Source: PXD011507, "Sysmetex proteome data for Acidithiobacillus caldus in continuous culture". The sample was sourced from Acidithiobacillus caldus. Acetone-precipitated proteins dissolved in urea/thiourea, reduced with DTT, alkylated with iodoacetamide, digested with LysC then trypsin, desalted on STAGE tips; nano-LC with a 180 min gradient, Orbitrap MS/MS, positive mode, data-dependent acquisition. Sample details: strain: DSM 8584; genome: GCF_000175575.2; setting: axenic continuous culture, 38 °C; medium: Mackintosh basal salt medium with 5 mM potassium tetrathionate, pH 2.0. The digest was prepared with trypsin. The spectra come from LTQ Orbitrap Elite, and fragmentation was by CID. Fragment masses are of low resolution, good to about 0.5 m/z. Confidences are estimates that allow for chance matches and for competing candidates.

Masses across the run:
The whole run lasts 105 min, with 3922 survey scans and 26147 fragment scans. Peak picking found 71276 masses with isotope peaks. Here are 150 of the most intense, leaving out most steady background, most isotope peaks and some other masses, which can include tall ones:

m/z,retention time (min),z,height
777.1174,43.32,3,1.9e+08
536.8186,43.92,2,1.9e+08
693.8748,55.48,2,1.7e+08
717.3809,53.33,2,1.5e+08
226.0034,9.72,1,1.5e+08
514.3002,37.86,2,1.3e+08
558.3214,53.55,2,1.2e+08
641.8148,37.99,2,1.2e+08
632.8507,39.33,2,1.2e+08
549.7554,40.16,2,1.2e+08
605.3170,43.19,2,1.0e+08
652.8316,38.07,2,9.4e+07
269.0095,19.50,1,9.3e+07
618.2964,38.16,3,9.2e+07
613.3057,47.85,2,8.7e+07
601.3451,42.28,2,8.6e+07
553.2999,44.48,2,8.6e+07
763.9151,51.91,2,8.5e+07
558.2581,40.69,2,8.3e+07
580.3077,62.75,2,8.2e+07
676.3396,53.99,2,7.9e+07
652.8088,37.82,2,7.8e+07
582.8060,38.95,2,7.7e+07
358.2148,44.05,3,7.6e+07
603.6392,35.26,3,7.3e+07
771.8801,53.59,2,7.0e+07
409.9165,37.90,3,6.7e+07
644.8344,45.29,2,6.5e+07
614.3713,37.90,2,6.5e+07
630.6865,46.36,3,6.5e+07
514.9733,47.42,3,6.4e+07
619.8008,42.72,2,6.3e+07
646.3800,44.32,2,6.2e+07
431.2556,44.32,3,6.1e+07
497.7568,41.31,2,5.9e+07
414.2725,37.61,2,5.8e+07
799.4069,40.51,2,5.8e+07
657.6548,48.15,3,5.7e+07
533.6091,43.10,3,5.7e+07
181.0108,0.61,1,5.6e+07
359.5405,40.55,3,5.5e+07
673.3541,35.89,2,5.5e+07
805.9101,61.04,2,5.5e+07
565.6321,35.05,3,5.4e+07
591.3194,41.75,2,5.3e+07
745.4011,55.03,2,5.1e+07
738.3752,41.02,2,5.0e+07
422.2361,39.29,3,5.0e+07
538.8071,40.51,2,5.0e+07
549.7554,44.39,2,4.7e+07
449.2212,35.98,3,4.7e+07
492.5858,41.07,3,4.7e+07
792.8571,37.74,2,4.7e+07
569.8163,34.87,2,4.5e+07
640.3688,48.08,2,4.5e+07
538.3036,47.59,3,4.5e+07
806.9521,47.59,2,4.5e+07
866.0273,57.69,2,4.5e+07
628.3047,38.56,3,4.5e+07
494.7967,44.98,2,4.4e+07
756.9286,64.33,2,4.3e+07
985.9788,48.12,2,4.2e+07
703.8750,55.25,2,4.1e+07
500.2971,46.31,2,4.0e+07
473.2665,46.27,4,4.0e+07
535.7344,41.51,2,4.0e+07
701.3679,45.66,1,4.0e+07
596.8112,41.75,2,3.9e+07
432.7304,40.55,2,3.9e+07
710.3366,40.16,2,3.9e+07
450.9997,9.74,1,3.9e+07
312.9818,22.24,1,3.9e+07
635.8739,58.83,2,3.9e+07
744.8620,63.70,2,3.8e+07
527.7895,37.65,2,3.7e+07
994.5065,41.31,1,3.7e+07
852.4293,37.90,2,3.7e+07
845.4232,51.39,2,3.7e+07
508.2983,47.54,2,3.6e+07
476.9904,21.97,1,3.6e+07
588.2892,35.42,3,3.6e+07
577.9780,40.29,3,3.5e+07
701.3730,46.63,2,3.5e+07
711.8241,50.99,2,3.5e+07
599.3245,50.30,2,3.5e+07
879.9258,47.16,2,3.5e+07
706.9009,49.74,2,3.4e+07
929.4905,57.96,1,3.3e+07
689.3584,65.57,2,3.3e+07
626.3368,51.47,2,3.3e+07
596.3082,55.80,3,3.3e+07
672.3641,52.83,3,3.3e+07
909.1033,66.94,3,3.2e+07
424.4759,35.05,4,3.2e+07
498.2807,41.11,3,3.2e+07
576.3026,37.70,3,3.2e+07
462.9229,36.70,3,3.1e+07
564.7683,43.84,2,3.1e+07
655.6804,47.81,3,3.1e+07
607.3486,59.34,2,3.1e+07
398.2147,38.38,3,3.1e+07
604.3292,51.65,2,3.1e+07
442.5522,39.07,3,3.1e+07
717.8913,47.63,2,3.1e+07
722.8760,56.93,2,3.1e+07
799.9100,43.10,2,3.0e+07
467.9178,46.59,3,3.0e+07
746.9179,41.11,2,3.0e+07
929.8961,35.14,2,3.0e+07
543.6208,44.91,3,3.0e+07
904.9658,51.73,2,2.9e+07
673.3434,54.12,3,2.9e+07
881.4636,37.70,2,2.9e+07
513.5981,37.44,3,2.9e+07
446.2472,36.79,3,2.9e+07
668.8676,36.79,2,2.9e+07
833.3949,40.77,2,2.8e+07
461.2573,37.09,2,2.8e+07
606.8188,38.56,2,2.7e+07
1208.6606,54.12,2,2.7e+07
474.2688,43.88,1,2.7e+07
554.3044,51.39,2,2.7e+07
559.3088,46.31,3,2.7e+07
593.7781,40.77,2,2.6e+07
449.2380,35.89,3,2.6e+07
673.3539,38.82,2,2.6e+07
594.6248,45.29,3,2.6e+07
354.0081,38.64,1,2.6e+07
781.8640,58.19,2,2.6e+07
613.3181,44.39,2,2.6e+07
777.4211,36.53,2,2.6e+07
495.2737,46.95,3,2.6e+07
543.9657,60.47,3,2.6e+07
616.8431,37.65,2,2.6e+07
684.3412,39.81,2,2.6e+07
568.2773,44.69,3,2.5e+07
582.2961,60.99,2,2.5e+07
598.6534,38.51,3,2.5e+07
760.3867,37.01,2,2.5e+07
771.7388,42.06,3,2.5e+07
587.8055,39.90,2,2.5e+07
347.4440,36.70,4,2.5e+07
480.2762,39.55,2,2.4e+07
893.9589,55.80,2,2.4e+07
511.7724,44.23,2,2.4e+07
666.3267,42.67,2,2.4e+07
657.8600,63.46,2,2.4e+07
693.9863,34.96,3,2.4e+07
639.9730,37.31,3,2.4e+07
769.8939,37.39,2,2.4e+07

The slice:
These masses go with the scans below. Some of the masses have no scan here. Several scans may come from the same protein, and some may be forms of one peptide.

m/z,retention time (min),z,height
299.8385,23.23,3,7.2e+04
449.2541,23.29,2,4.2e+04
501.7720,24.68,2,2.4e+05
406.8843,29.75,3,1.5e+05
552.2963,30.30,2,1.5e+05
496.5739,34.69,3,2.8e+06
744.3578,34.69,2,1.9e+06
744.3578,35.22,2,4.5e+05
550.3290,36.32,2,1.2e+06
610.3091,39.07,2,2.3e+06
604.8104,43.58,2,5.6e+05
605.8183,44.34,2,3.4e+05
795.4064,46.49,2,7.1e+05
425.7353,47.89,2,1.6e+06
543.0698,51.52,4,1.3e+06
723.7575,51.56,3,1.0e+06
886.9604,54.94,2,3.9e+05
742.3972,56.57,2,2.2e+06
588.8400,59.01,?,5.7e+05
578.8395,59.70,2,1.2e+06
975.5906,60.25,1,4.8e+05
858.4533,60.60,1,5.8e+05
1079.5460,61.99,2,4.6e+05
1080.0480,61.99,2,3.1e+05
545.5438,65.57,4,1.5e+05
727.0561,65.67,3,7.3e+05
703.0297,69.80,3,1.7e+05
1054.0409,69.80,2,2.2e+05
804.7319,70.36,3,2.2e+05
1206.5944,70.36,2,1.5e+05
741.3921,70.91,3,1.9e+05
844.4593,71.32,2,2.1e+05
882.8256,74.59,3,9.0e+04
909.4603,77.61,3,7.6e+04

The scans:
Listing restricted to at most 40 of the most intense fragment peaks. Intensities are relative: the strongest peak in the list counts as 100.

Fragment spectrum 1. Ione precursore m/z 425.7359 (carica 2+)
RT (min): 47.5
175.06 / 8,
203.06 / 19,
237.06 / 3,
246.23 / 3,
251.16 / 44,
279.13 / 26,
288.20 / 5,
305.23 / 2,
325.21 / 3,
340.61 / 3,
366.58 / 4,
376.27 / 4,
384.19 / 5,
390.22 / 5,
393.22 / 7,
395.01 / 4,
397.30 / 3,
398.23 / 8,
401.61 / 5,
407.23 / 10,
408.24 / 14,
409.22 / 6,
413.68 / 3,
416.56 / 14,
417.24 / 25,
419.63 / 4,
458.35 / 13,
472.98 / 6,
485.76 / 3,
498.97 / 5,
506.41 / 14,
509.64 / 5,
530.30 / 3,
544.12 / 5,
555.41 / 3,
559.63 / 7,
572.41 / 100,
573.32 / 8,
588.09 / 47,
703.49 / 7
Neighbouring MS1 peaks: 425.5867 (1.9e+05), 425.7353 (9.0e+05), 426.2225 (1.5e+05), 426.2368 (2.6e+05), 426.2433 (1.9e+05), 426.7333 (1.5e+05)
Assigned peaks: 288.20: y2+, 458.35: y4+, 572.41: y5+, 703.49: y6+, 279.13: b2+, 393.22: b3+, 555.41: y5-NH3+, 376.27: b3-NH3+, 251.16: a2+, 416.56: p-H2O++, 573.32: y5+ 13C
Call: FMNGLLR
Probability: 99%
Also possible: none

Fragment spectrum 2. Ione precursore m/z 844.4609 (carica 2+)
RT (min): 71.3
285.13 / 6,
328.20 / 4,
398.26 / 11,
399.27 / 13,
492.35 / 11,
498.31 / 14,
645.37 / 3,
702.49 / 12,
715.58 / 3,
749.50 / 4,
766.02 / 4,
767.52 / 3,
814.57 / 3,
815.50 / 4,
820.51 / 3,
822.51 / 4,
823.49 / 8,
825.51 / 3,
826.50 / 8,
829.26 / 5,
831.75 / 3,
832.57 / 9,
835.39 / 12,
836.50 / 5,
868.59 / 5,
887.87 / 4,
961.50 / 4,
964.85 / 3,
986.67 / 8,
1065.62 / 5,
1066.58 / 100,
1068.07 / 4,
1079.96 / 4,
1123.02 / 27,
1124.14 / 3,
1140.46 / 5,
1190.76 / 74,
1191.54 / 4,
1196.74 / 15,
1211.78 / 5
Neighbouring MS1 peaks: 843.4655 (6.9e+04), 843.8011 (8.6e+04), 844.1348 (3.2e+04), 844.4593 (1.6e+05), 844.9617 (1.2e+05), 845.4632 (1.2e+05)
Assigned peaks: 492.35: y4+, 702.49: y6+, 815.50: y7+, 1190.76: y10+, 645.37: y11++, 328.20: b3+, 399.27: b4+, 498.31: b5+, 986.67: b9+, 1196.74: b11+, 1065.62: b10-H2O+, 1066.58: b10-NH3+, 835.39: p-H2O++
Call: DVLAVPYDIPIPGYR
Probability: 90%
Also possible: none

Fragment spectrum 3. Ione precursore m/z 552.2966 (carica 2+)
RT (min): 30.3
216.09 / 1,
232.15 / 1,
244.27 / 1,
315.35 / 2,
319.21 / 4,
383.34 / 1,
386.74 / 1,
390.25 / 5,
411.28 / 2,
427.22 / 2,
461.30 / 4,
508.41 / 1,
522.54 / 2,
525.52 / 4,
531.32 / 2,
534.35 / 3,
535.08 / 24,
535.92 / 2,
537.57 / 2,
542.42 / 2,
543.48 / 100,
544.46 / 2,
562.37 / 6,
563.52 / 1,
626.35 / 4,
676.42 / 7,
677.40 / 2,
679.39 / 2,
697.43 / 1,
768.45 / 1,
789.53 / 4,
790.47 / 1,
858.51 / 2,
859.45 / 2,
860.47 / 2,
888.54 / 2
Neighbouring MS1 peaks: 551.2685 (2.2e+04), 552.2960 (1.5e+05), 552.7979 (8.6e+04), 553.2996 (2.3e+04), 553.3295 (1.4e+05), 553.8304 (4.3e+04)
Assigned peaks: 319.21: y3+, 390.25: y4+, 461.30: y5+, 562.37: y6+, 676.42: y7+, 789.53: y8+, 888.54: y9+, 626.35: b6-NH3+, 543.48: p-H2O++, 563.52: y6+ 13C, 677.40: y7+ 13C, 790.47: y8+ 13C
Call: QSVLNTAASGR
Probability: 99%
Also possible: none

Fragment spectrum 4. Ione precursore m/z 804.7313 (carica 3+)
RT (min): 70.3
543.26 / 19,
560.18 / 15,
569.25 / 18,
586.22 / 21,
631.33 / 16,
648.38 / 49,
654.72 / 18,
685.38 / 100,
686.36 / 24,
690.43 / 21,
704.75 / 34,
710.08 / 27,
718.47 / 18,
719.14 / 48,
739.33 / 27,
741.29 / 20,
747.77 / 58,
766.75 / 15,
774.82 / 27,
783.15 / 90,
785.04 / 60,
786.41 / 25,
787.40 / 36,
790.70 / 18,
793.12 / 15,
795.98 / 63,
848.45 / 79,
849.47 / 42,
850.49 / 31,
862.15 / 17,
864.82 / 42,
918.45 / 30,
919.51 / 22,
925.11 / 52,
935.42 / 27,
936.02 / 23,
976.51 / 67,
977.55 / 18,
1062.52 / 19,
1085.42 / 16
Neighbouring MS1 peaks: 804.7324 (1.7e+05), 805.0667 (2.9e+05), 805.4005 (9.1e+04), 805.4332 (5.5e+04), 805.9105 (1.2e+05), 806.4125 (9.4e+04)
Assigned peaks: 685.38: y7+, 848.45: y8+, 919.51: y9+, 976.51: y10+, 654.72: y13++, 862.15: y17++, 935.42: y18++, 543.26: b6+, 690.43: b7+, 918.45: b9+, 783.15: b16++, 864.82: b17++, 1062.52: b21++, 787.40: b8-H2O+, 719.14: b14++ or y14++, 747.77: y15++ or b15++, 686.36: y7+ 13C, 849.47: y8+ 13C
Call: AAATDIFDLGEFNAGAYPEAVAAK
Probability: 90%
Also possible: none

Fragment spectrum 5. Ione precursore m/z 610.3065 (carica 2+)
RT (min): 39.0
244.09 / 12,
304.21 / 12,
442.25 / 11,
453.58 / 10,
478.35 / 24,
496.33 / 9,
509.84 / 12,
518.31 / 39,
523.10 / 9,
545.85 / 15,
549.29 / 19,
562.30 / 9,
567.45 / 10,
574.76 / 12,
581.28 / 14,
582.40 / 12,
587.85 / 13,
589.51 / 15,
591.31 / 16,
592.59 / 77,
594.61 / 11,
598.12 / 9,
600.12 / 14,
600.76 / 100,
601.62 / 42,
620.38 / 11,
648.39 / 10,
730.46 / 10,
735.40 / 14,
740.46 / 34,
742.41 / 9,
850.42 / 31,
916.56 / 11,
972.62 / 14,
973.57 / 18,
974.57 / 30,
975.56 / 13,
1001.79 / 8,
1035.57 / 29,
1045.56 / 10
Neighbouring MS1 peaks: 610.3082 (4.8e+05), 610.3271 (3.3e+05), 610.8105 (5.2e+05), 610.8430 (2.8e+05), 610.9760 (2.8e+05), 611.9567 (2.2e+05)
Assigned peaks: 478.35: y4+, 549.29: y5+, 620.38: y6+, 735.40: y7+, 850.42: y8+, 1035.57: y10+, 518.31: y10++, 574.76: y11++, 600.12: b6+, 742.41: b8+, 1045.56: b11+
Call: ALGQDDAAGFVR
Probability: 90%
Also possible: none

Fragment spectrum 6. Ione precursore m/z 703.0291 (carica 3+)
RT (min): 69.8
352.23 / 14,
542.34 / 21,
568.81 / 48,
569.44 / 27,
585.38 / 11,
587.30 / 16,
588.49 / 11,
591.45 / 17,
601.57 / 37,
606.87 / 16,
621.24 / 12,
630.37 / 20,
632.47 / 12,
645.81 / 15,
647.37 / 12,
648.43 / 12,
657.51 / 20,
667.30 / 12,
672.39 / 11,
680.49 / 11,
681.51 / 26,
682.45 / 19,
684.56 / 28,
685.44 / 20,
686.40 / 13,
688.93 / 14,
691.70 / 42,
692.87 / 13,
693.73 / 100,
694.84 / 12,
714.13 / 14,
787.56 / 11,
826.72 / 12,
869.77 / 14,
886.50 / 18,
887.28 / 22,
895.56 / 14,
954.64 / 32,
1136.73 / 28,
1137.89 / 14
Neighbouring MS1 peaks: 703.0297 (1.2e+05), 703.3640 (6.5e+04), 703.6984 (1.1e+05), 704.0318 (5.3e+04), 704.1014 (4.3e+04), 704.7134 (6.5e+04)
Assigned peaks: 630.37: y7+, 542.34: y12++, 606.87: y13++, 714.13: y15++, 681.51: b6+, 895.56: b8+
Call: DLPELLDVEPDAGLGNGGLGR
Probability: 90%
Also possible: none

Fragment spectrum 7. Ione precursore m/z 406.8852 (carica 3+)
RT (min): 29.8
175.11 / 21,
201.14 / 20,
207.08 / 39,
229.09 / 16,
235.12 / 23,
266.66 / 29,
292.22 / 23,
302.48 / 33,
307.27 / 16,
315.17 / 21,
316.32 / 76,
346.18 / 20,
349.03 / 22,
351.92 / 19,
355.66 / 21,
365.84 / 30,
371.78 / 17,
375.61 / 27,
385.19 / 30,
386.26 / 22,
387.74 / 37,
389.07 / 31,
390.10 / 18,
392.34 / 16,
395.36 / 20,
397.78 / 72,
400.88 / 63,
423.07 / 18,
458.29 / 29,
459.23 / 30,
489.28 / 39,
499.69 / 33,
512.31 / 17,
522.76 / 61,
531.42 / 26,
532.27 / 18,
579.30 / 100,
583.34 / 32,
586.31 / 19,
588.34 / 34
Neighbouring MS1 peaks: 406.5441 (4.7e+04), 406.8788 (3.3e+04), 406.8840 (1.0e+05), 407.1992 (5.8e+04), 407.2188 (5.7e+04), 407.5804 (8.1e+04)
Assigned peaks: 175.11: y1+, 489.28: y4+, 588.34: y5+, 266.66: b4++, 316.32: b5++, 365.84: b6++, 423.07: b7++, 522.76: b9++, 385.19: b3-H2O+, 307.27: b5-H2O++, 400.88: p-H2O+++
Call: HQHEVVNTVR
Probability: 99%
Also possible: none

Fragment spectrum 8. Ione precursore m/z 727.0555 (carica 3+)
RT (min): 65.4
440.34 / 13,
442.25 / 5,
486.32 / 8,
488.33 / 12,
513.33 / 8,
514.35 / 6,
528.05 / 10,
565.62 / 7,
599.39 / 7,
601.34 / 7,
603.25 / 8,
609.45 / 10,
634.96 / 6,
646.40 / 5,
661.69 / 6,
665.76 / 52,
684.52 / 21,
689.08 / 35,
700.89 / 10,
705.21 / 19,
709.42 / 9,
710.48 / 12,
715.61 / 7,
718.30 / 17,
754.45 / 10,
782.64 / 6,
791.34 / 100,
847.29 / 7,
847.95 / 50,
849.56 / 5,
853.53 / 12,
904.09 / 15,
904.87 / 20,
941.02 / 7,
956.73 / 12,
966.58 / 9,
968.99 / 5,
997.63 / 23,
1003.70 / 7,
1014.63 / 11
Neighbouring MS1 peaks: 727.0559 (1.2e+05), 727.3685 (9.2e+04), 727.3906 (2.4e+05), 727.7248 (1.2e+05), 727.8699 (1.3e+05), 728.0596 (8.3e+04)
Assigned peaks: 488.33: y4+, 609.45: y11++, 665.76: y12++, 791.34: y14++, 847.95: y15++, 904.09: y16++, 689.08: y19+++, 486.32: b5+, 599.39: b6+, 849.56: b8+, 718.30: b7-H2O+, 603.25: y5+ or y16+++
Call: DAGELIHLLAQGSDRDTVLR
Probability: 90%
Also possible: none

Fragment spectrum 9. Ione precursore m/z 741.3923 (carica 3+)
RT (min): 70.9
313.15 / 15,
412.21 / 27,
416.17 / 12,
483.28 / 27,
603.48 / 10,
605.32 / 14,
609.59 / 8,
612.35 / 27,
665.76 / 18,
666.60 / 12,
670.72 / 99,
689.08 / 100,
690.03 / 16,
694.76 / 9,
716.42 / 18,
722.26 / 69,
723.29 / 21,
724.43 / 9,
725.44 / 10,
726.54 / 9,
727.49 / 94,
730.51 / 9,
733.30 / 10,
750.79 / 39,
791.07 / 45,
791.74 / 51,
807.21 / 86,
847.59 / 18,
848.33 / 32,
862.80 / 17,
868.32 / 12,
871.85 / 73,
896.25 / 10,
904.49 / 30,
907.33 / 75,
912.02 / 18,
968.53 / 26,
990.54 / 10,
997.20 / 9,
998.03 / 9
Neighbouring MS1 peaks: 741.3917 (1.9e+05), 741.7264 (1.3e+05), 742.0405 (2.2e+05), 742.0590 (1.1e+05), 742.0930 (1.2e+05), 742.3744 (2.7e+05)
Compared with scan 8, this peptide measures about 43.01 Da heavier. Shared peaks include scan 8's y11++, y14++, y15++, y16++ and y19+++.
Assigned peaks: 603.48: y5+, 609.59: y11++, 722.26: y13++, 791.07: y14++, 847.59: y15++, 904.49: y16++, 997.20: y18++, 689.08: y19+++, 416.17: b4+, 868.32: b16++, 665.76: y12++ or b13-H2O++
Call: (carb)-DAGELIHLLAQGSDRDTVLR
Probability: 70%
Also possible: none

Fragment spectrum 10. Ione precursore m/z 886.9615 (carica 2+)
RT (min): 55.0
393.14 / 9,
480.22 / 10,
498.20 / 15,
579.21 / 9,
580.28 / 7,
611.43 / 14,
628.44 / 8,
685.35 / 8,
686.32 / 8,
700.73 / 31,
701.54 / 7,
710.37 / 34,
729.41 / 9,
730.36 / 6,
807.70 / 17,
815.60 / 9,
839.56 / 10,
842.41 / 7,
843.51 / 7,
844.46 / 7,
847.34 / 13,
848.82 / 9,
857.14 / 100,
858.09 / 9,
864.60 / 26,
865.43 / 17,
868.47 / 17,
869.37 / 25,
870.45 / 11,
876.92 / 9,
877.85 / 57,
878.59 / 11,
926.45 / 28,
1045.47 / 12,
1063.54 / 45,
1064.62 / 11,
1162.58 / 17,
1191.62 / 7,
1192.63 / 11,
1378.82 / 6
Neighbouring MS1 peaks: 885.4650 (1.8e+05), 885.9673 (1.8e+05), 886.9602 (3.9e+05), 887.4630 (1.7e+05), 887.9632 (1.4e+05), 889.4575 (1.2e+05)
Assigned peaks: 839.56: y7+, 926.45: y8+, 1063.54: y9+, 1162.58: y10+, 498.20: b4+, 611.43: b5+, 847.34: b7+, 480.22: b4-H2O+, 628.44: b11-H2O++, 710.37: y6+ or b6+, 1045.47: b9-H2O+ or y9-H2O+, 877.85: p-H2O++, 1064.62: y9+ 13C
Call: (pyro)-QVTWLVHSEPLSHTR
Probability: 90%
Also possible: none

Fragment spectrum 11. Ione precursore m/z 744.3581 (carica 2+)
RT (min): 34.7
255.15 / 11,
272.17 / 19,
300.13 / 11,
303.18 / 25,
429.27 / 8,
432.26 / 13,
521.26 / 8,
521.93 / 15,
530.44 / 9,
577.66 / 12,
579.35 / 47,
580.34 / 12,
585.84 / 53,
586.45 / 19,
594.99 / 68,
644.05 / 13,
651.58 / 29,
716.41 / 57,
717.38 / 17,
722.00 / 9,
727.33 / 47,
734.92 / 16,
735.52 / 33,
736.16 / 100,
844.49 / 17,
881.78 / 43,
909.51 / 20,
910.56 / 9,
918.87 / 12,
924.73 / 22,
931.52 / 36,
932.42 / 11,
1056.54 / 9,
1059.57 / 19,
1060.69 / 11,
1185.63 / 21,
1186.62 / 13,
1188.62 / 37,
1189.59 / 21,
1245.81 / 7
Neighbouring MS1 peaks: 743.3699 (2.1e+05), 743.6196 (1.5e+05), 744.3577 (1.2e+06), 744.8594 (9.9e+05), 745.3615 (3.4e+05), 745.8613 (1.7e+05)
Assigned peaks: 303.18: y2+, 432.26: y3+, 579.35: y4+, 716.41: y5+, 844.49: y6+, 931.52: y7+, 1059.57: y8+, 530.44: y8++, 1188.62: y9+, 594.99: y9++, 651.58: y10++, 300.13: b2+, 429.27: b3+, 909.51: b7+, 1056.54: b8+, 1185.63: b9+, 585.84: y9-H2O++, 272.17: a2+, 735.52: p-H2O++, 580.34: y4+ 13C, 717.38: y5+ 13C, 910.56: b7+ 13C, 932.42: y7+ 13C, 1060.69: y8+ 13C, 1186.62: b9+ 13C, 1189.59: y9+ 13C
Call: WIEQSQHFEQR
Probability: 99%
Also possible: none

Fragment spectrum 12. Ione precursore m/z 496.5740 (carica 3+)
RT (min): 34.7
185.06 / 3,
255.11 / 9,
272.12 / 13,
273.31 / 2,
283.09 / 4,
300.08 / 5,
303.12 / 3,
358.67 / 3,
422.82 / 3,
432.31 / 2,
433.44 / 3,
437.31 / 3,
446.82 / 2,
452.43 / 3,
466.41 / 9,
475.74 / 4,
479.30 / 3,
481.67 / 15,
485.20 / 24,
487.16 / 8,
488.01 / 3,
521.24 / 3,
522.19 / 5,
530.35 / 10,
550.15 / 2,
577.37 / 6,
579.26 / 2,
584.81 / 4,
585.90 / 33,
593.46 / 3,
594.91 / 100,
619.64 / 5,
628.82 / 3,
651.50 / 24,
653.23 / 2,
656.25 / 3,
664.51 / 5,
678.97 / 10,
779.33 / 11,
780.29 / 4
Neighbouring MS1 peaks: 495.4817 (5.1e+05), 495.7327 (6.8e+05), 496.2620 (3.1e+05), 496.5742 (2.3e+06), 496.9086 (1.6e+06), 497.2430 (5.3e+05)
Same neutral mass as scan 11, at another charge and at about the same time. Recurring here: scan 11's b2+, y2+, y3+, y4+, y8++, y9++ and y10++.
Assigned peaks: 303.12: y2+, 432.31: y3+, 579.26: y4+, 358.67: y5++, 422.82: y6++, 466.41: y7++, 530.35: y8++, 594.91: y9++, 651.50: y10++, 300.08: b2+, 593.46: b9++, 585.90: y9-H2O++, 272.12: a2+
Call: WIEQSQHFEQR
Probability: 99%
Also possible: none

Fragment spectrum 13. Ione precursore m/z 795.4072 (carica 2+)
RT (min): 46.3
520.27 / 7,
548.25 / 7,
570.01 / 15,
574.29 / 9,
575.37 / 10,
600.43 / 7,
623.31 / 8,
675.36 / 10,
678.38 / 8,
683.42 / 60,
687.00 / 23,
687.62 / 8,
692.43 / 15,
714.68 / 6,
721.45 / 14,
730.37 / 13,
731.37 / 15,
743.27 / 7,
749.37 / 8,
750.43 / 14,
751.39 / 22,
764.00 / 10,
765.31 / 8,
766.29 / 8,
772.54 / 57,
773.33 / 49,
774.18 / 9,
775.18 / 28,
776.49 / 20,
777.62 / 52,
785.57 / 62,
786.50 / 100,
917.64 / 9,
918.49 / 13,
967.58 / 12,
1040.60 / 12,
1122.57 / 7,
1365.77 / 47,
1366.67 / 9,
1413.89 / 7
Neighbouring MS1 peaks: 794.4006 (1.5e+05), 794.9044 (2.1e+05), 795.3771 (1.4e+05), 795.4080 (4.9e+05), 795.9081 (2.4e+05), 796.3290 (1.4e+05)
Assigned peaks: 600.43: y5+, 967.58: y9+, 1365.77: y13+, 683.42: y13++, 623.31: b6+, 776.49: b8-H2O+, 786.50: p-H2O++, 1366.67: y13+ 13C
Call: SHPDADGNPVLQALR
Probability: 60%
Also possible: none

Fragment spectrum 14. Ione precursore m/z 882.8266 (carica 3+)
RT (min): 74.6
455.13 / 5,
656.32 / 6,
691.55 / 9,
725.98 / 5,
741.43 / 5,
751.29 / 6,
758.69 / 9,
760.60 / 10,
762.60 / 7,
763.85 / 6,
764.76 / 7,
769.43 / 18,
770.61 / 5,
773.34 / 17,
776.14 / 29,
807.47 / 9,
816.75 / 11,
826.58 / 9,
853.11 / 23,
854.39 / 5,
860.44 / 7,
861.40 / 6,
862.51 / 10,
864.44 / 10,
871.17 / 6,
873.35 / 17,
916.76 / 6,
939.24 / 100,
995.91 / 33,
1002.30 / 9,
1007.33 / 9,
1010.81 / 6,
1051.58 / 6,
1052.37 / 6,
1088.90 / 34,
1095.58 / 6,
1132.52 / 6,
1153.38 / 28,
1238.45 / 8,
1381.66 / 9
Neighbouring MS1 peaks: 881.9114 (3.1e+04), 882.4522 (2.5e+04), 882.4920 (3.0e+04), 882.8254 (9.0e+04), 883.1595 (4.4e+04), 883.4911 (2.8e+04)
Assigned peaks: 691.55: y7+, 776.14: y15++, 826.58: y16++, 939.24: y18++, 995.91: y19++, 1088.90: y20++, 1153.38: y21++, 1238.45: y23++, 656.32: b6+, 769.43: b7+, 1095.58: b10+, 860.44: y9-NH3+, 751.29: b7-H2O+, 741.43: a7+, 770.61: b7+ 13C
Call: AVGLEWLPQTPPRPLLEGVVSAGMK via the M+1 peak
Probability: 90%
Also possible: none

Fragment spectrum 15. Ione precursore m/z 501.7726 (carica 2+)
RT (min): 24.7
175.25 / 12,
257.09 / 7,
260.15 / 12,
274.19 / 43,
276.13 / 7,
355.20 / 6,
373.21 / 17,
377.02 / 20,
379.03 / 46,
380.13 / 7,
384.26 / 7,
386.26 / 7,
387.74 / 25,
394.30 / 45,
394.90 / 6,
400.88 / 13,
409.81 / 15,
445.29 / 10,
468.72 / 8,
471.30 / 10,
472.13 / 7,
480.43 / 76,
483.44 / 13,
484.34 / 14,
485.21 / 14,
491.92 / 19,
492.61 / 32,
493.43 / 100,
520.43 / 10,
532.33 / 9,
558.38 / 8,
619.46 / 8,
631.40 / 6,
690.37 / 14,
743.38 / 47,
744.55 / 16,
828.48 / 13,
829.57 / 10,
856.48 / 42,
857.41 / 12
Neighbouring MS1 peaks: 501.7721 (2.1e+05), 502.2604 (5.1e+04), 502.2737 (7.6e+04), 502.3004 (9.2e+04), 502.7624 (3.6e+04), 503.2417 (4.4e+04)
Assigned peaks: nothing assigned
Call: unassigned

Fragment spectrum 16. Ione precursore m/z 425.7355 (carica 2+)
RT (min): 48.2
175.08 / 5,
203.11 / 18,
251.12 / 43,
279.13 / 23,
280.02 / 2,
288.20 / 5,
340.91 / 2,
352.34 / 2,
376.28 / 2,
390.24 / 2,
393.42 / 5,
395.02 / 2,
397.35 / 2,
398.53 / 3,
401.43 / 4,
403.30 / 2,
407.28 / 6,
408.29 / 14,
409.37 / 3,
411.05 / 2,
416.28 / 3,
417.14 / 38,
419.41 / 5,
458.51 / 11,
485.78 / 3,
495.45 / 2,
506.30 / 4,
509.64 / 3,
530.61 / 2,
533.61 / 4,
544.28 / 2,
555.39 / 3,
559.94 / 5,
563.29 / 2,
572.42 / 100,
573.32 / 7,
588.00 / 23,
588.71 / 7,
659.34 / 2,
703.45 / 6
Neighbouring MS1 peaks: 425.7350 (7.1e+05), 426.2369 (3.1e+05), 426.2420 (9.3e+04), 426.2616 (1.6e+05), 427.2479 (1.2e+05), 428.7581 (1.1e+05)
Same precursor as scan 1. The peaks in common include scan 1's b2+, y2+, y4+, y5+ and y6+.
Assigned peaks: 175.08: y1+, 288.20: y2+, 401.43: y3+, 458.51: y4+, 572.42: y5+, 703.45: y6+, 279.13: b2+, 563.29: b5+, 555.39: y5-NH3+, 251.12: a2+, 417.14: p-H2O++, 573.32: y5+ 13C
Call: FMNGLLR
Probability: 99%
Also possible: none

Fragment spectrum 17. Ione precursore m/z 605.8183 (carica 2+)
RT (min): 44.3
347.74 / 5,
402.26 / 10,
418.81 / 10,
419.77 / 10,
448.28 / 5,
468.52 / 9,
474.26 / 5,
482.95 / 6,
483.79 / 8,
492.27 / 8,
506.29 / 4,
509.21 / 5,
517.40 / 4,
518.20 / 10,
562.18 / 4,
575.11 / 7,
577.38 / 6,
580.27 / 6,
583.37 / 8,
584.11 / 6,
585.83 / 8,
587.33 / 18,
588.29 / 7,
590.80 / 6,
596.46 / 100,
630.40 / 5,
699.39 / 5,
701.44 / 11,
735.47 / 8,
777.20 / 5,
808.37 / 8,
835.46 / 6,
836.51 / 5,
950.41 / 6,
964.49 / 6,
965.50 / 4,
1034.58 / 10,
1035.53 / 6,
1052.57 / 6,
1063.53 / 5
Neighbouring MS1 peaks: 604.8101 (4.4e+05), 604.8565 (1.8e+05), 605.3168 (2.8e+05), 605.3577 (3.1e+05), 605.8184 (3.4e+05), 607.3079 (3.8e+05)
Assigned peaks: 492.27: y4+, 835.46: y8+, 964.49: y9+, 482.95: y9++, 518.20: b5+, 1034.58: b10+, 699.39: b7-H2O+, 965.50: y9+ 13C, 1035.53: b10+ 13C
Call: MLEGSAQFIGR via the M+2 peak
Probability: 90%
Also possible: none

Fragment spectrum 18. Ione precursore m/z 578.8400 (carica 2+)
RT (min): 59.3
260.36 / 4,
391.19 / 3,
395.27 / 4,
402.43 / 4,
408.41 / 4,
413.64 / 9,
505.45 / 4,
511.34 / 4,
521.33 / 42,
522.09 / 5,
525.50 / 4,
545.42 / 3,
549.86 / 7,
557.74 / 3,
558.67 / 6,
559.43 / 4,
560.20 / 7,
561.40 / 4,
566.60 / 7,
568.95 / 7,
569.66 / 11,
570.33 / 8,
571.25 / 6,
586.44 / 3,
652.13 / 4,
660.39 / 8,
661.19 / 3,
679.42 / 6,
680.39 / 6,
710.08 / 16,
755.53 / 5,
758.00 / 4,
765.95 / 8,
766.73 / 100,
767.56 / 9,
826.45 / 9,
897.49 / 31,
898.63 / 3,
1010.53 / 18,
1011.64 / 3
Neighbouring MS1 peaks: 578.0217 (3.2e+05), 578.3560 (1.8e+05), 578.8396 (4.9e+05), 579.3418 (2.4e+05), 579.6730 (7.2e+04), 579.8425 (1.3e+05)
Assigned peaks: 402.43: y4+, 586.44: y6+, 521.33: y10++, 571.25: b5+, 755.53: b7+, 826.45: b8+, 413.64: b8++, 897.49: b9+, 1010.53: b10+, 569.66: p-H2O++, 898.63: b9+ 13C, 1011.64: b10+ 13C
Call: DALRDALAALK
Probability: 80%
Also possible: none

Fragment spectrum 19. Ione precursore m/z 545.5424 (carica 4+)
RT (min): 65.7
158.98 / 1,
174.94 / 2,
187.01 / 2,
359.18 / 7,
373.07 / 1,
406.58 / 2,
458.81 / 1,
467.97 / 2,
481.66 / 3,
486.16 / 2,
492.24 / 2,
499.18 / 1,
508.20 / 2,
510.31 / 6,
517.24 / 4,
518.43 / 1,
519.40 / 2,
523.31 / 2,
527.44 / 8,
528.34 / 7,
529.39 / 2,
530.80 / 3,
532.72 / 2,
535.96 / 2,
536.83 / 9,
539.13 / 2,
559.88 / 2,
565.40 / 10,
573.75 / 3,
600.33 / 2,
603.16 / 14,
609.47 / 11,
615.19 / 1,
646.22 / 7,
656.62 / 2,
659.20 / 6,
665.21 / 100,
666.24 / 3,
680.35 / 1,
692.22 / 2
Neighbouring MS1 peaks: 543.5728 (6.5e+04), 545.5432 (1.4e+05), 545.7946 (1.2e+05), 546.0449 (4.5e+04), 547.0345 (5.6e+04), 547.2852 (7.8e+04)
Assigned peaks: 603.16: y5+, 573.75: y10++, 609.47: y11++, 646.22: y17+++, 665.21: y18+++, 486.16: b5+, 517.24: b10++, 565.40: y15+++ or y10-NH3++
Call: DAGELIHLLAQGSDRDTVLR
Probability: 99%
Also possible: none

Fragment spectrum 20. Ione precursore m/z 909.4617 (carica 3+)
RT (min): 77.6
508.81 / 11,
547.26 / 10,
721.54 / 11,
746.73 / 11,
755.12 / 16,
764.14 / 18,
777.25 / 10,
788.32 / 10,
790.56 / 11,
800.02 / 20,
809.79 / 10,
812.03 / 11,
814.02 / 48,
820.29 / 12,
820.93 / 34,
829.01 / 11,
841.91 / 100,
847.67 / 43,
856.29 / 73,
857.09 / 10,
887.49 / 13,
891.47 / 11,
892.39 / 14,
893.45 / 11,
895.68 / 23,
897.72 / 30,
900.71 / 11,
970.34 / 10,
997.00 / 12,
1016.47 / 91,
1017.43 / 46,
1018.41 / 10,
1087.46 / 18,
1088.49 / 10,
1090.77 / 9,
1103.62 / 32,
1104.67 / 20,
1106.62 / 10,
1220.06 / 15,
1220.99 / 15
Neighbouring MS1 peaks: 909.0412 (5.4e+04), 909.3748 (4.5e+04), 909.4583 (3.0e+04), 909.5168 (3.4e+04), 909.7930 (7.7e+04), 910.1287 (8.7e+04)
Assigned peaks: 547.26: y4+, 777.25: y6+, 1016.47: y9+, 508.81: y9++, 1087.46: y10+, 892.39: y17++, 764.14: b14++, 820.29: b15++, 856.29: b16++, 1090.77: b21++, 755.12: b14-H2O++, 895.68: b17-H2O++, 1017.43: y9+ 13C, 1088.49: y10+ 13C
Call: IGEGWREDLAQLSALAPAADDPQFR
Probability: 90%
Also possible: none

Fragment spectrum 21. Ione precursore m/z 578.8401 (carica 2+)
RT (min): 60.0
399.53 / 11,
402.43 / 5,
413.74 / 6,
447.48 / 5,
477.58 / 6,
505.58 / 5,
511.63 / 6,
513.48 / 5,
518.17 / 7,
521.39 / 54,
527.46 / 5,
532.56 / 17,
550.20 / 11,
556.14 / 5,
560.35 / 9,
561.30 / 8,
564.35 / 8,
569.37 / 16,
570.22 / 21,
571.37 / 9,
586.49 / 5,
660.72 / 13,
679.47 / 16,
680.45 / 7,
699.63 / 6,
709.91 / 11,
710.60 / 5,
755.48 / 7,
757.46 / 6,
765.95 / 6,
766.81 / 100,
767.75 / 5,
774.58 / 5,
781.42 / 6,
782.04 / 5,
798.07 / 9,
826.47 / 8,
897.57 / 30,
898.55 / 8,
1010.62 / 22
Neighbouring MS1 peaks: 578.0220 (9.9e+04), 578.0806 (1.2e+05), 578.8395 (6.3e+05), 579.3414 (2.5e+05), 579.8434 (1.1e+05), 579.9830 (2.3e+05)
Assigned peaks: 402.43: y4+, 586.49: y6+, 521.39: y10++, 571.37: b5+, 755.48: b7+, 826.47: b8+, 897.57: b9+, 1010.62: b10+, 570.22: p-H2O++, 898.55: b9+ 13C
Call: DALRDALAALK
Probability: 80%
Also possible: none

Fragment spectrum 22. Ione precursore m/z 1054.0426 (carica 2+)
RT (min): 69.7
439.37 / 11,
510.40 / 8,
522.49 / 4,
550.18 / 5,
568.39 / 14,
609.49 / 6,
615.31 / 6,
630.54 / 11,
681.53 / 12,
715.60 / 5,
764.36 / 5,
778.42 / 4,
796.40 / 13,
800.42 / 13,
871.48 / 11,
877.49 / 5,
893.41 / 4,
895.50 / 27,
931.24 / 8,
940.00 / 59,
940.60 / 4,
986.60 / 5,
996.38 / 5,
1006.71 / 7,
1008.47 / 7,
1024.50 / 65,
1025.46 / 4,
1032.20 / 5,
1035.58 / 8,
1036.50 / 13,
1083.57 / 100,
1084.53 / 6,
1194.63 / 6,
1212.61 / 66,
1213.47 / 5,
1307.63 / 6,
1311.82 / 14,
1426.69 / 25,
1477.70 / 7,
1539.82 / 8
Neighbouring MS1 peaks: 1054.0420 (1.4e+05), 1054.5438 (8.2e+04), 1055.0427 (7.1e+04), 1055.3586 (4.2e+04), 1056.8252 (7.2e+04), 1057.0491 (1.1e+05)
The same neutral mass as scan 6, at another charge and at about the same time. Recurring here: scan 6's b6+, b8+ and y7+.
Assigned peaks: 630.54: y7+, 800.42: y9+, 871.48: y10+, 986.60: y11+, 1083.57: y12+, 1212.61: y13+, 1311.82: y14+, 1426.69: y15+, 1539.82: y16+, 940.00: y19++, 568.39: b5+, 681.53: b6+, 796.40: b7+, 895.50: b8+, 1024.50: b9+, 1307.63: b12+, 1477.70: b14+, 1194.63: y13-H2O+, 931.24: y19-H2O++, 550.18: b5-H2O+, 778.42: b7-H2O+, 877.49: b8-H2O+, 1025.46: b9+ 13C, 1084.53: y12+ 13C, 1213.47: y13+ 13C
Call: DLPELLDVEPDAGLGNGGLGR
Probability: 99%
Also possible: none

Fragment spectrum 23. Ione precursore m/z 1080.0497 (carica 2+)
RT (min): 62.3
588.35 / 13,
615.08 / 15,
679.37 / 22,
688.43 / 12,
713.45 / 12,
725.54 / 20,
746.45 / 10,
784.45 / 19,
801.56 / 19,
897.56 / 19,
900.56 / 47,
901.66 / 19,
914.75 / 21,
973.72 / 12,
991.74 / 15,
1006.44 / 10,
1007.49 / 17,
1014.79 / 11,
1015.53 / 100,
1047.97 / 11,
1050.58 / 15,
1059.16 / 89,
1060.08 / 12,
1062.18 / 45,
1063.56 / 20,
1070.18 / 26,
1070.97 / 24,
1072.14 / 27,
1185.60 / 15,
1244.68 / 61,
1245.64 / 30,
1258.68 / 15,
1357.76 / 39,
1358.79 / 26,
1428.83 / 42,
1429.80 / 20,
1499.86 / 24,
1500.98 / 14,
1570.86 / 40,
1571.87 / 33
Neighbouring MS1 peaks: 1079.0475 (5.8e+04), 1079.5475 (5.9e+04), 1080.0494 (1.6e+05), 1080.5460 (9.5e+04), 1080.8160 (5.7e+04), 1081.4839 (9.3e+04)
Assigned peaks: 688.43: y6+, 900.56: y8+, 1015.53: y9+, 1244.68: y11+, 1357.76: y12+, 679.37: y12++, 1428.83: y13+, 1499.86: y14+, 1570.86: y15+, 588.35: b5+, 801.56: b8+, 914.75: b9+, 1258.68: b12+, 713.45: b7-NH3+, 784.45: b8-NH3+, 897.56: b9-NH3+, 901.66: y8+ 13C, 1245.64: y11+ 13C, 1358.79: y12+ 13C, 1429.80: y13+ 13C, 1500.98: y14+ 13C
Call: FINNVAAAINDDPDTEGLLR via the M+1 peak
Probability: 99%
Also possible: none

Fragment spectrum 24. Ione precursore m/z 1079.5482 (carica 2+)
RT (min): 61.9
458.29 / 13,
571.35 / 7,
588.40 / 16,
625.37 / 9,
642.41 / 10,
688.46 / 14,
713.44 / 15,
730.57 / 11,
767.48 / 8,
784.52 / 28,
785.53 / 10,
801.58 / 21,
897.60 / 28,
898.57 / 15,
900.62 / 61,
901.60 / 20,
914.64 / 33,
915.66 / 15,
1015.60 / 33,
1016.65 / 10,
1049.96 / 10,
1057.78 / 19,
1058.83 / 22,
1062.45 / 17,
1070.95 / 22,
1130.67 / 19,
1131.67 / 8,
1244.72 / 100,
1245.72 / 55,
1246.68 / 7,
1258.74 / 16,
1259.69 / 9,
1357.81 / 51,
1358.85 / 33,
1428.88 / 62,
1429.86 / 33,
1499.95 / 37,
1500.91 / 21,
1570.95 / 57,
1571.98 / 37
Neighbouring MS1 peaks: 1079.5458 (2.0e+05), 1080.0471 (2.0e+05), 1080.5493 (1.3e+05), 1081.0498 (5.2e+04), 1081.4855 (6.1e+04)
Assigned peaks: 458.29: y4+, 688.46: y6+, 900.62: y8+, 1015.60: y9+, 1130.67: y10+, 1244.72: y11+, 1357.81: y12+, 1428.88: y13+, 1499.95: y14+, 1570.95: y15+, 588.40: b5+, 730.57: b7+, 801.58: b8+, 914.64: b9+, 1258.74: b12+, 571.35: b5-NH3+, 642.41: b6-NH3+, 713.44: b7-NH3+, 784.52: b8-NH3+, 897.60: b9-NH3+, 1070.95: p-H2O++, 898.57: b9-NH3+ 13C, 901.60: y8+ 13C, 915.66: b9+ 13C, 1016.65: y9+ 13C, 1131.67: y10+ 13C, 1245.72: y11+ 13C, 1259.69: b12+ 13C, 1358.85: y12+ 13C, 1429.86: y13+ 13C, 1500.91: y14+ 13C, 1571.98: y15+ 13C
Call: FINNVAAAINDDPDTEGLLR
Probability: 99%
Also possible: none

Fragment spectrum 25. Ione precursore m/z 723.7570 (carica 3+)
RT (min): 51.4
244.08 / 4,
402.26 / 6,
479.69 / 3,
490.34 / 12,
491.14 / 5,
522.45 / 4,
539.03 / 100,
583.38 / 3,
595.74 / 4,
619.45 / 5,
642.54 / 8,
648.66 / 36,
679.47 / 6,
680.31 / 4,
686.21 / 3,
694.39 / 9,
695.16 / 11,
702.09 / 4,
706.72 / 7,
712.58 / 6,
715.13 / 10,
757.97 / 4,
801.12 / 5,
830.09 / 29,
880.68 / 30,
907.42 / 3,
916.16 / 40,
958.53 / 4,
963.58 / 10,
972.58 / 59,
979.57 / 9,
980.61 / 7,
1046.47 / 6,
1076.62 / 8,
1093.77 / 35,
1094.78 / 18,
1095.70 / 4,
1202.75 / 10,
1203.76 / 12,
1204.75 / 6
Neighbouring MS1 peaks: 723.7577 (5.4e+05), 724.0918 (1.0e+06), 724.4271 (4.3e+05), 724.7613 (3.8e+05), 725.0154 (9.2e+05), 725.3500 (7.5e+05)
Assigned peaks: 583.38: y5+, 979.57: y9+, 490.34: y9++, 1076.62: y10+, 539.03: y10++, 679.47: y13++, 801.12: y15++, 648.66: y19+++, 686.21: y20+++, 1093.77: b11+, 694.39: y6-H2O+, 642.54: y19-H2O+++, 1094.78: b11+ 13C
Call: IIIATGSRPALPPGIETVAHR
Probability: 90%
Also possible: none

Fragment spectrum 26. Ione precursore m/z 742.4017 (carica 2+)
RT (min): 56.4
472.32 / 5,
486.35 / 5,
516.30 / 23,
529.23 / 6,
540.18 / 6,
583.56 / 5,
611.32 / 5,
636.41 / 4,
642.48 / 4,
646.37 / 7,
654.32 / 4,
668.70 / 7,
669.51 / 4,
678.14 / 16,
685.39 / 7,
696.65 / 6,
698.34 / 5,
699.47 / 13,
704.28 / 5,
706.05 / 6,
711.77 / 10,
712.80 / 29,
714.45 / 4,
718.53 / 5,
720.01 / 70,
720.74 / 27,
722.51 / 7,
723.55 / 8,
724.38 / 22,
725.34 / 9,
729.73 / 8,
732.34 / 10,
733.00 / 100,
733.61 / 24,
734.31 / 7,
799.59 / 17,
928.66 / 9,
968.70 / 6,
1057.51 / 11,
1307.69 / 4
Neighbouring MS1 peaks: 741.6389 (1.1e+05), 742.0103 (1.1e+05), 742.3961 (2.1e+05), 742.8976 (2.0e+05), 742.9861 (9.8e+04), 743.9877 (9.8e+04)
Assigned peaks: 516.30: y4+, 799.59: y7+, 928.66: y8+, 1057.51: y9+, 529.23: y9++, 642.48: y11++, 685.39: b6+, 714.45: a7+, 724.38: b7-H2O+ or y6-H2O+, 733.00: p-H2O++
Call: LSLIEEGPEPMIR
Probability: 65%
Also possible: none

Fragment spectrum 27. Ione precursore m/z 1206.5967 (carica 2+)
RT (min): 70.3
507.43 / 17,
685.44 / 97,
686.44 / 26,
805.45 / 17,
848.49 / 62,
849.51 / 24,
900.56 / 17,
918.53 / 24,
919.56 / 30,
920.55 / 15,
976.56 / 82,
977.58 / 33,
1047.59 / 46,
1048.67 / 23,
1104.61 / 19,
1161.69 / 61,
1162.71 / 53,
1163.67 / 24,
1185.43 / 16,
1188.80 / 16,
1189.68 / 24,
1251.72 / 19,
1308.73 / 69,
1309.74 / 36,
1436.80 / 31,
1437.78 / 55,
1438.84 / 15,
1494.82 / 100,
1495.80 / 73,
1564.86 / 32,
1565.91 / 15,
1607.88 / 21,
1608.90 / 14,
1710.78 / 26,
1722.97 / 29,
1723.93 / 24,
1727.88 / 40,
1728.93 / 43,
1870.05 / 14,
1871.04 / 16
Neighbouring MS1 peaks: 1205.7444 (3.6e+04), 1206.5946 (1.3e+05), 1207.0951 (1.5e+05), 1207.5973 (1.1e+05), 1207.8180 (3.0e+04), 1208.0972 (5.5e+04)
Same neutral mass as scan 4, in a different charge state and at about the same time. Recurring here: that scan's b9+, y7+, y8+, y9+ and y10+.
Assigned peaks: 685.44: y7+, 848.49: y8+, 919.56: y9+, 976.56: y10+, 1047.59: y11+, 1161.69: y12+, 1308.73: y13+, 1437.78: y14+, 1494.82: y15+, 1607.88: y16+, 1722.97: y17+, 1870.05: y18+, 805.45: b8+, 918.53: b9+, 1104.61: b11+, 1251.72: b12+, 1436.80: b14+, 1564.86: b16+, 1727.88: b17+, 900.56: b9-H2O+, 1710.78: b17-NH3+, 686.44: y7+ 13C, 849.51: y8+ 13C, 920.55: y9+ 13C, 977.58: y10+ 13C, 1048.67: y11+ 13C, 1162.71: y12+ 13C, 1309.74: y13+ 13C, 1438.84: y14+ 13C, 1495.80: y15+ 13C, 1565.91: b16+ 13C, 1608.90: y16+ 13C, 1723.93: y17+ 13C, 1728.93: b17+ 13C, 1871.04: y18+ 13C
Call: AAATDIFDLGEFNAGAYPEAVAAK
Probability: 99%
Also possible: none

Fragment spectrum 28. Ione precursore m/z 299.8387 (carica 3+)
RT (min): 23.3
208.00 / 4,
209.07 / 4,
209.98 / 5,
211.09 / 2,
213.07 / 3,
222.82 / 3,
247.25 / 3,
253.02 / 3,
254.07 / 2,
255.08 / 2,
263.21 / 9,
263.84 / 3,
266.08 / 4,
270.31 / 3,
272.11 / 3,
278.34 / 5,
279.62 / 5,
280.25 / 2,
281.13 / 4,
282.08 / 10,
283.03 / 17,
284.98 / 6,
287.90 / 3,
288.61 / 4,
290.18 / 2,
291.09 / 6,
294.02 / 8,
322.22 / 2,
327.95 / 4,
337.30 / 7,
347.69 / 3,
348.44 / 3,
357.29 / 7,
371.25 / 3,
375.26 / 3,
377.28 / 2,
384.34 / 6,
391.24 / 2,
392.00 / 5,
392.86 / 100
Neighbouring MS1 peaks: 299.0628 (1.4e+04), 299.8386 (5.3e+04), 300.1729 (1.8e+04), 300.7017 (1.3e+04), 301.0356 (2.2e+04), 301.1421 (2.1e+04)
Assigned peaks: 392.86: y7++, 322.22: b3+
Call: IAHQAVMK
Probability: 90%
Also possible: none

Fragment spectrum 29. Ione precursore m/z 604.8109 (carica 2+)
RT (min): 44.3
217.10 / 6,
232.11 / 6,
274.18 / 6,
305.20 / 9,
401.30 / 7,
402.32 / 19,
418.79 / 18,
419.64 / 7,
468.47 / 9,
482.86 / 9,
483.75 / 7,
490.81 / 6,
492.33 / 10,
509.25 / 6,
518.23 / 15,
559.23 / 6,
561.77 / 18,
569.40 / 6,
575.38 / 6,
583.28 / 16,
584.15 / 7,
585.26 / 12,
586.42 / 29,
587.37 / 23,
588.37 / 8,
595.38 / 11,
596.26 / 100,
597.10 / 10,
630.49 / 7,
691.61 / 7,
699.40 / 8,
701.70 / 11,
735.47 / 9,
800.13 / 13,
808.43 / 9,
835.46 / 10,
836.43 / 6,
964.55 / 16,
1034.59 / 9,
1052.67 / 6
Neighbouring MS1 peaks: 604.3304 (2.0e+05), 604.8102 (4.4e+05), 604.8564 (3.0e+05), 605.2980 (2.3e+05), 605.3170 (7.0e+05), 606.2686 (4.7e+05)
Assigned peaks: 232.11: y2+, 492.33: y4+, 835.46: y8+, 964.55: y9+, 482.86: y9++, 518.23: b5+, 1034.59: b10+, 699.40: b7-H2O+, 217.10: a2+, 596.26: p-H2O++
Call: MLEGSAQFIGR
Probability: 99%
Also possible: none

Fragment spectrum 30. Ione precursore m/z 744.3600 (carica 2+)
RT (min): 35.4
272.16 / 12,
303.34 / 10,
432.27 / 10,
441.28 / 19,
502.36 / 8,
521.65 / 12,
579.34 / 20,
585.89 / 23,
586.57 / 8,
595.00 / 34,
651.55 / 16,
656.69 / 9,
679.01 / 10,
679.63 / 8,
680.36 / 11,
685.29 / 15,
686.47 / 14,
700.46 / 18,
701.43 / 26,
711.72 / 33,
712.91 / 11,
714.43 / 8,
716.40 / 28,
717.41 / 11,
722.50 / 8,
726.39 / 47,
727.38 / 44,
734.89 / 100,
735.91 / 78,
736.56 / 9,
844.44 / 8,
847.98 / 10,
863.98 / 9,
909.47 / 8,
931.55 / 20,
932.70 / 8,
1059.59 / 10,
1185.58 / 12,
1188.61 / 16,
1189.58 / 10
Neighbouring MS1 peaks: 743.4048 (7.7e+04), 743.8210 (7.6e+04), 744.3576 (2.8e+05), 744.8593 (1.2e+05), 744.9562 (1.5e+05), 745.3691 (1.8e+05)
Same precursor as scan 11. The peaks in common include that scan's y4+, y5+, y6+, y7+, y8+, y9+, y9++ and y10++.
Assigned peaks: 303.34: y2+, 432.27: y3+, 579.34: y4+, 716.40: y5+, 844.44: y6+, 931.55: y7+, 1059.59: y8+, 1188.61: y9+, 595.00: y9++, 651.55: y10++, 909.47: b7+, 1185.58: b9+, 585.89: y9-H2O++, 272.16: a2+, 734.89: p-H2O++, 717.41: y5+ 13C, 932.70: y7+ 13C, 1189.58: y9+ 13C
Call: WIEQSQHFEQR
Probability: 99%
Also possible: none

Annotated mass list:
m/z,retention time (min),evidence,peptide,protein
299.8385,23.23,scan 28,IAHQAVMK,rplT
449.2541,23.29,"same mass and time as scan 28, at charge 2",IAHQAVMK,rplT
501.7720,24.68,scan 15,unassigned,-
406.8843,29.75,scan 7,HQHEVVNTVR,Dihydrolipoyl dehydrogenase (A0A1E7YM57)
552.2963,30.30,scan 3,QSVLNTAASGR,"Alpha-1,4 glucan phosphorylase (A0A1E7YMW2)"
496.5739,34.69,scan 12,WIEQSQHFEQR,Dihydrolipoyl dehydrogenase (A0A1E7YM57)
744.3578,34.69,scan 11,WIEQSQHFEQR,Dihydrolipoyl dehydrogenase (A0A1E7YM57)
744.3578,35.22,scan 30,WIEQSQHFEQR,Dihydrolipoyl dehydrogenase (A0A1E7YM57)
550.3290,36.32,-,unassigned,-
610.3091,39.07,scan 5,ALGQDDAAGFVR,Dihydrolipoyl dehydrogenase (A0A1E7YM57)
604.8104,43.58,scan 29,MLEGSAQFIGR,Dihydrolipoyl dehydrogenase (A0A1E7YM57)
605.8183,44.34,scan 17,MLEGSAQFIGR via the M+2 peak,Dihydrolipoyl dehydrogenase (A0A1E7YM57)
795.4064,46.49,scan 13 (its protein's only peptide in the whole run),SHPDADGNPVLQALR (uncertain),"Uncharacterized protein (A0A1E7YSN6), if the peptide is right (rests on one peptide)"
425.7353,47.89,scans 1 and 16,FMNGLLR,rplT
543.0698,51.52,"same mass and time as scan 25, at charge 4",IIIATGSRPALPPGIETVAHR,Dihydrolipoyl dehydrogenase (A0A1E7YM57)
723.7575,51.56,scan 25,IIIATGSRPALPPGIETVAHR,Dihydrolipoyl dehydrogenase (A0A1E7YM57)
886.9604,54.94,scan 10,(pyro)-QVTWLVHSEPLSHTR,Dihydrolipoyl dehydrogenase (A0A1E7YM57)
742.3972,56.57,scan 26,LSLIEEGPEPMIR (uncertain),"Alpha-1,4 glucan phosphorylase (A0A1E7YMW2), if the peptide is right"
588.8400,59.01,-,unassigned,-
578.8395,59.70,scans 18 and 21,DALRDALAALK (uncertain),"Dihydrolipoyl dehydrogenase (A0A1E7YM57), if the peptide is right"
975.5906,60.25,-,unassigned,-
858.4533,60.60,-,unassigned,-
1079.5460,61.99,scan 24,FINNVAAAINDDPDTEGLLR,"Alpha-1,4 glucan phosphorylase (A0A1E7YMW2)"
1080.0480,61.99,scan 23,FINNVAAAINDDPDTEGLLR via the M+1 peak,"Alpha-1,4 glucan phosphorylase (A0A1E7YMW2)"
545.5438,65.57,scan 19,DAGELIHLLAQGSDRDTVLR,Dihydrolipoyl dehydrogenase (A0A1E7YM57)
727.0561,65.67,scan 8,DAGELIHLLAQGSDRDTVLR,Dihydrolipoyl dehydrogenase (A0A1E7YM57)
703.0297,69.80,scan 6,DLPELLDVEPDAGLGNGGLGR,"Alpha-1,4 glucan phosphorylase (A0A1E7YMW2)"
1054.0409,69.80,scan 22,DLPELLDVEPDAGLGNGGLGR,"Alpha-1,4 glucan phosphorylase (A0A1E7YMW2)"
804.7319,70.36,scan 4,AAATDIFDLGEFNAGAYPEAVAAK,"Alpha-1,4 glucan phosphorylase (A0A1E7YMW2)"
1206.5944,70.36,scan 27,AAATDIFDLGEFNAGAYPEAVAAK,"Alpha-1,4 glucan phosphorylase (A0A1E7YMW2)"
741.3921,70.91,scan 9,(carb)-DAGELIHLLAQGSDRDTVLR (uncertain),"Dihydrolipoyl dehydrogenase (A0A1E7YM57), if the peptide is right"
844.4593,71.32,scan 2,DVLAVPYDIPIPGYR,"Alpha-1,4 glucan phosphorylase (A0A1E7YMW2)"
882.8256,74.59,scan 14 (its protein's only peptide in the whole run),AVGLEWLPQTPPRPLLEGVVSAGMK via the M+1 peak,Uncharacterized protein (A0A1E7YSN6) (rests on one peptide)
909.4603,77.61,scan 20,IGEGWREDLAQLSALAPAADDPQFR,"Alpha-1,4 glucan phosphorylase (A0A1E7YMW2)"

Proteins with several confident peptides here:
- Scans 1, 16 and 28: 2 peptides of Large ribosomal subunit protein bL20 (rplT, A0A1E7YRD9). These scans cover residues 34-41 and 79-85 of its 121 residues.
- Scans 2, 3, 4, 6, 20, 22, 23, 24 and 27: 6 peptides of Alpha-1,4 glucan phosphorylase (BAE27_07585, A0A1E7YMW2). These scans cover residues 115-135, 222-236, 248-271, 502-526, 617-636 and 795-805 of its 833 residues. Scan 26 may belong here too.
- Scans 5, 7, 8, 10, 11, 12, 17, 19, 25, 29 and 30: 7 peptides of Dihydrolipoyl dehydrogenase (BAE27_09100, A0A1E7YM57). These scans cover residues 69-79, 96-105, 119-129, 148-168, 208-222, 394-405 and 424-443 of its 480 residues. Scans 9, 18 and 21 may belong here too.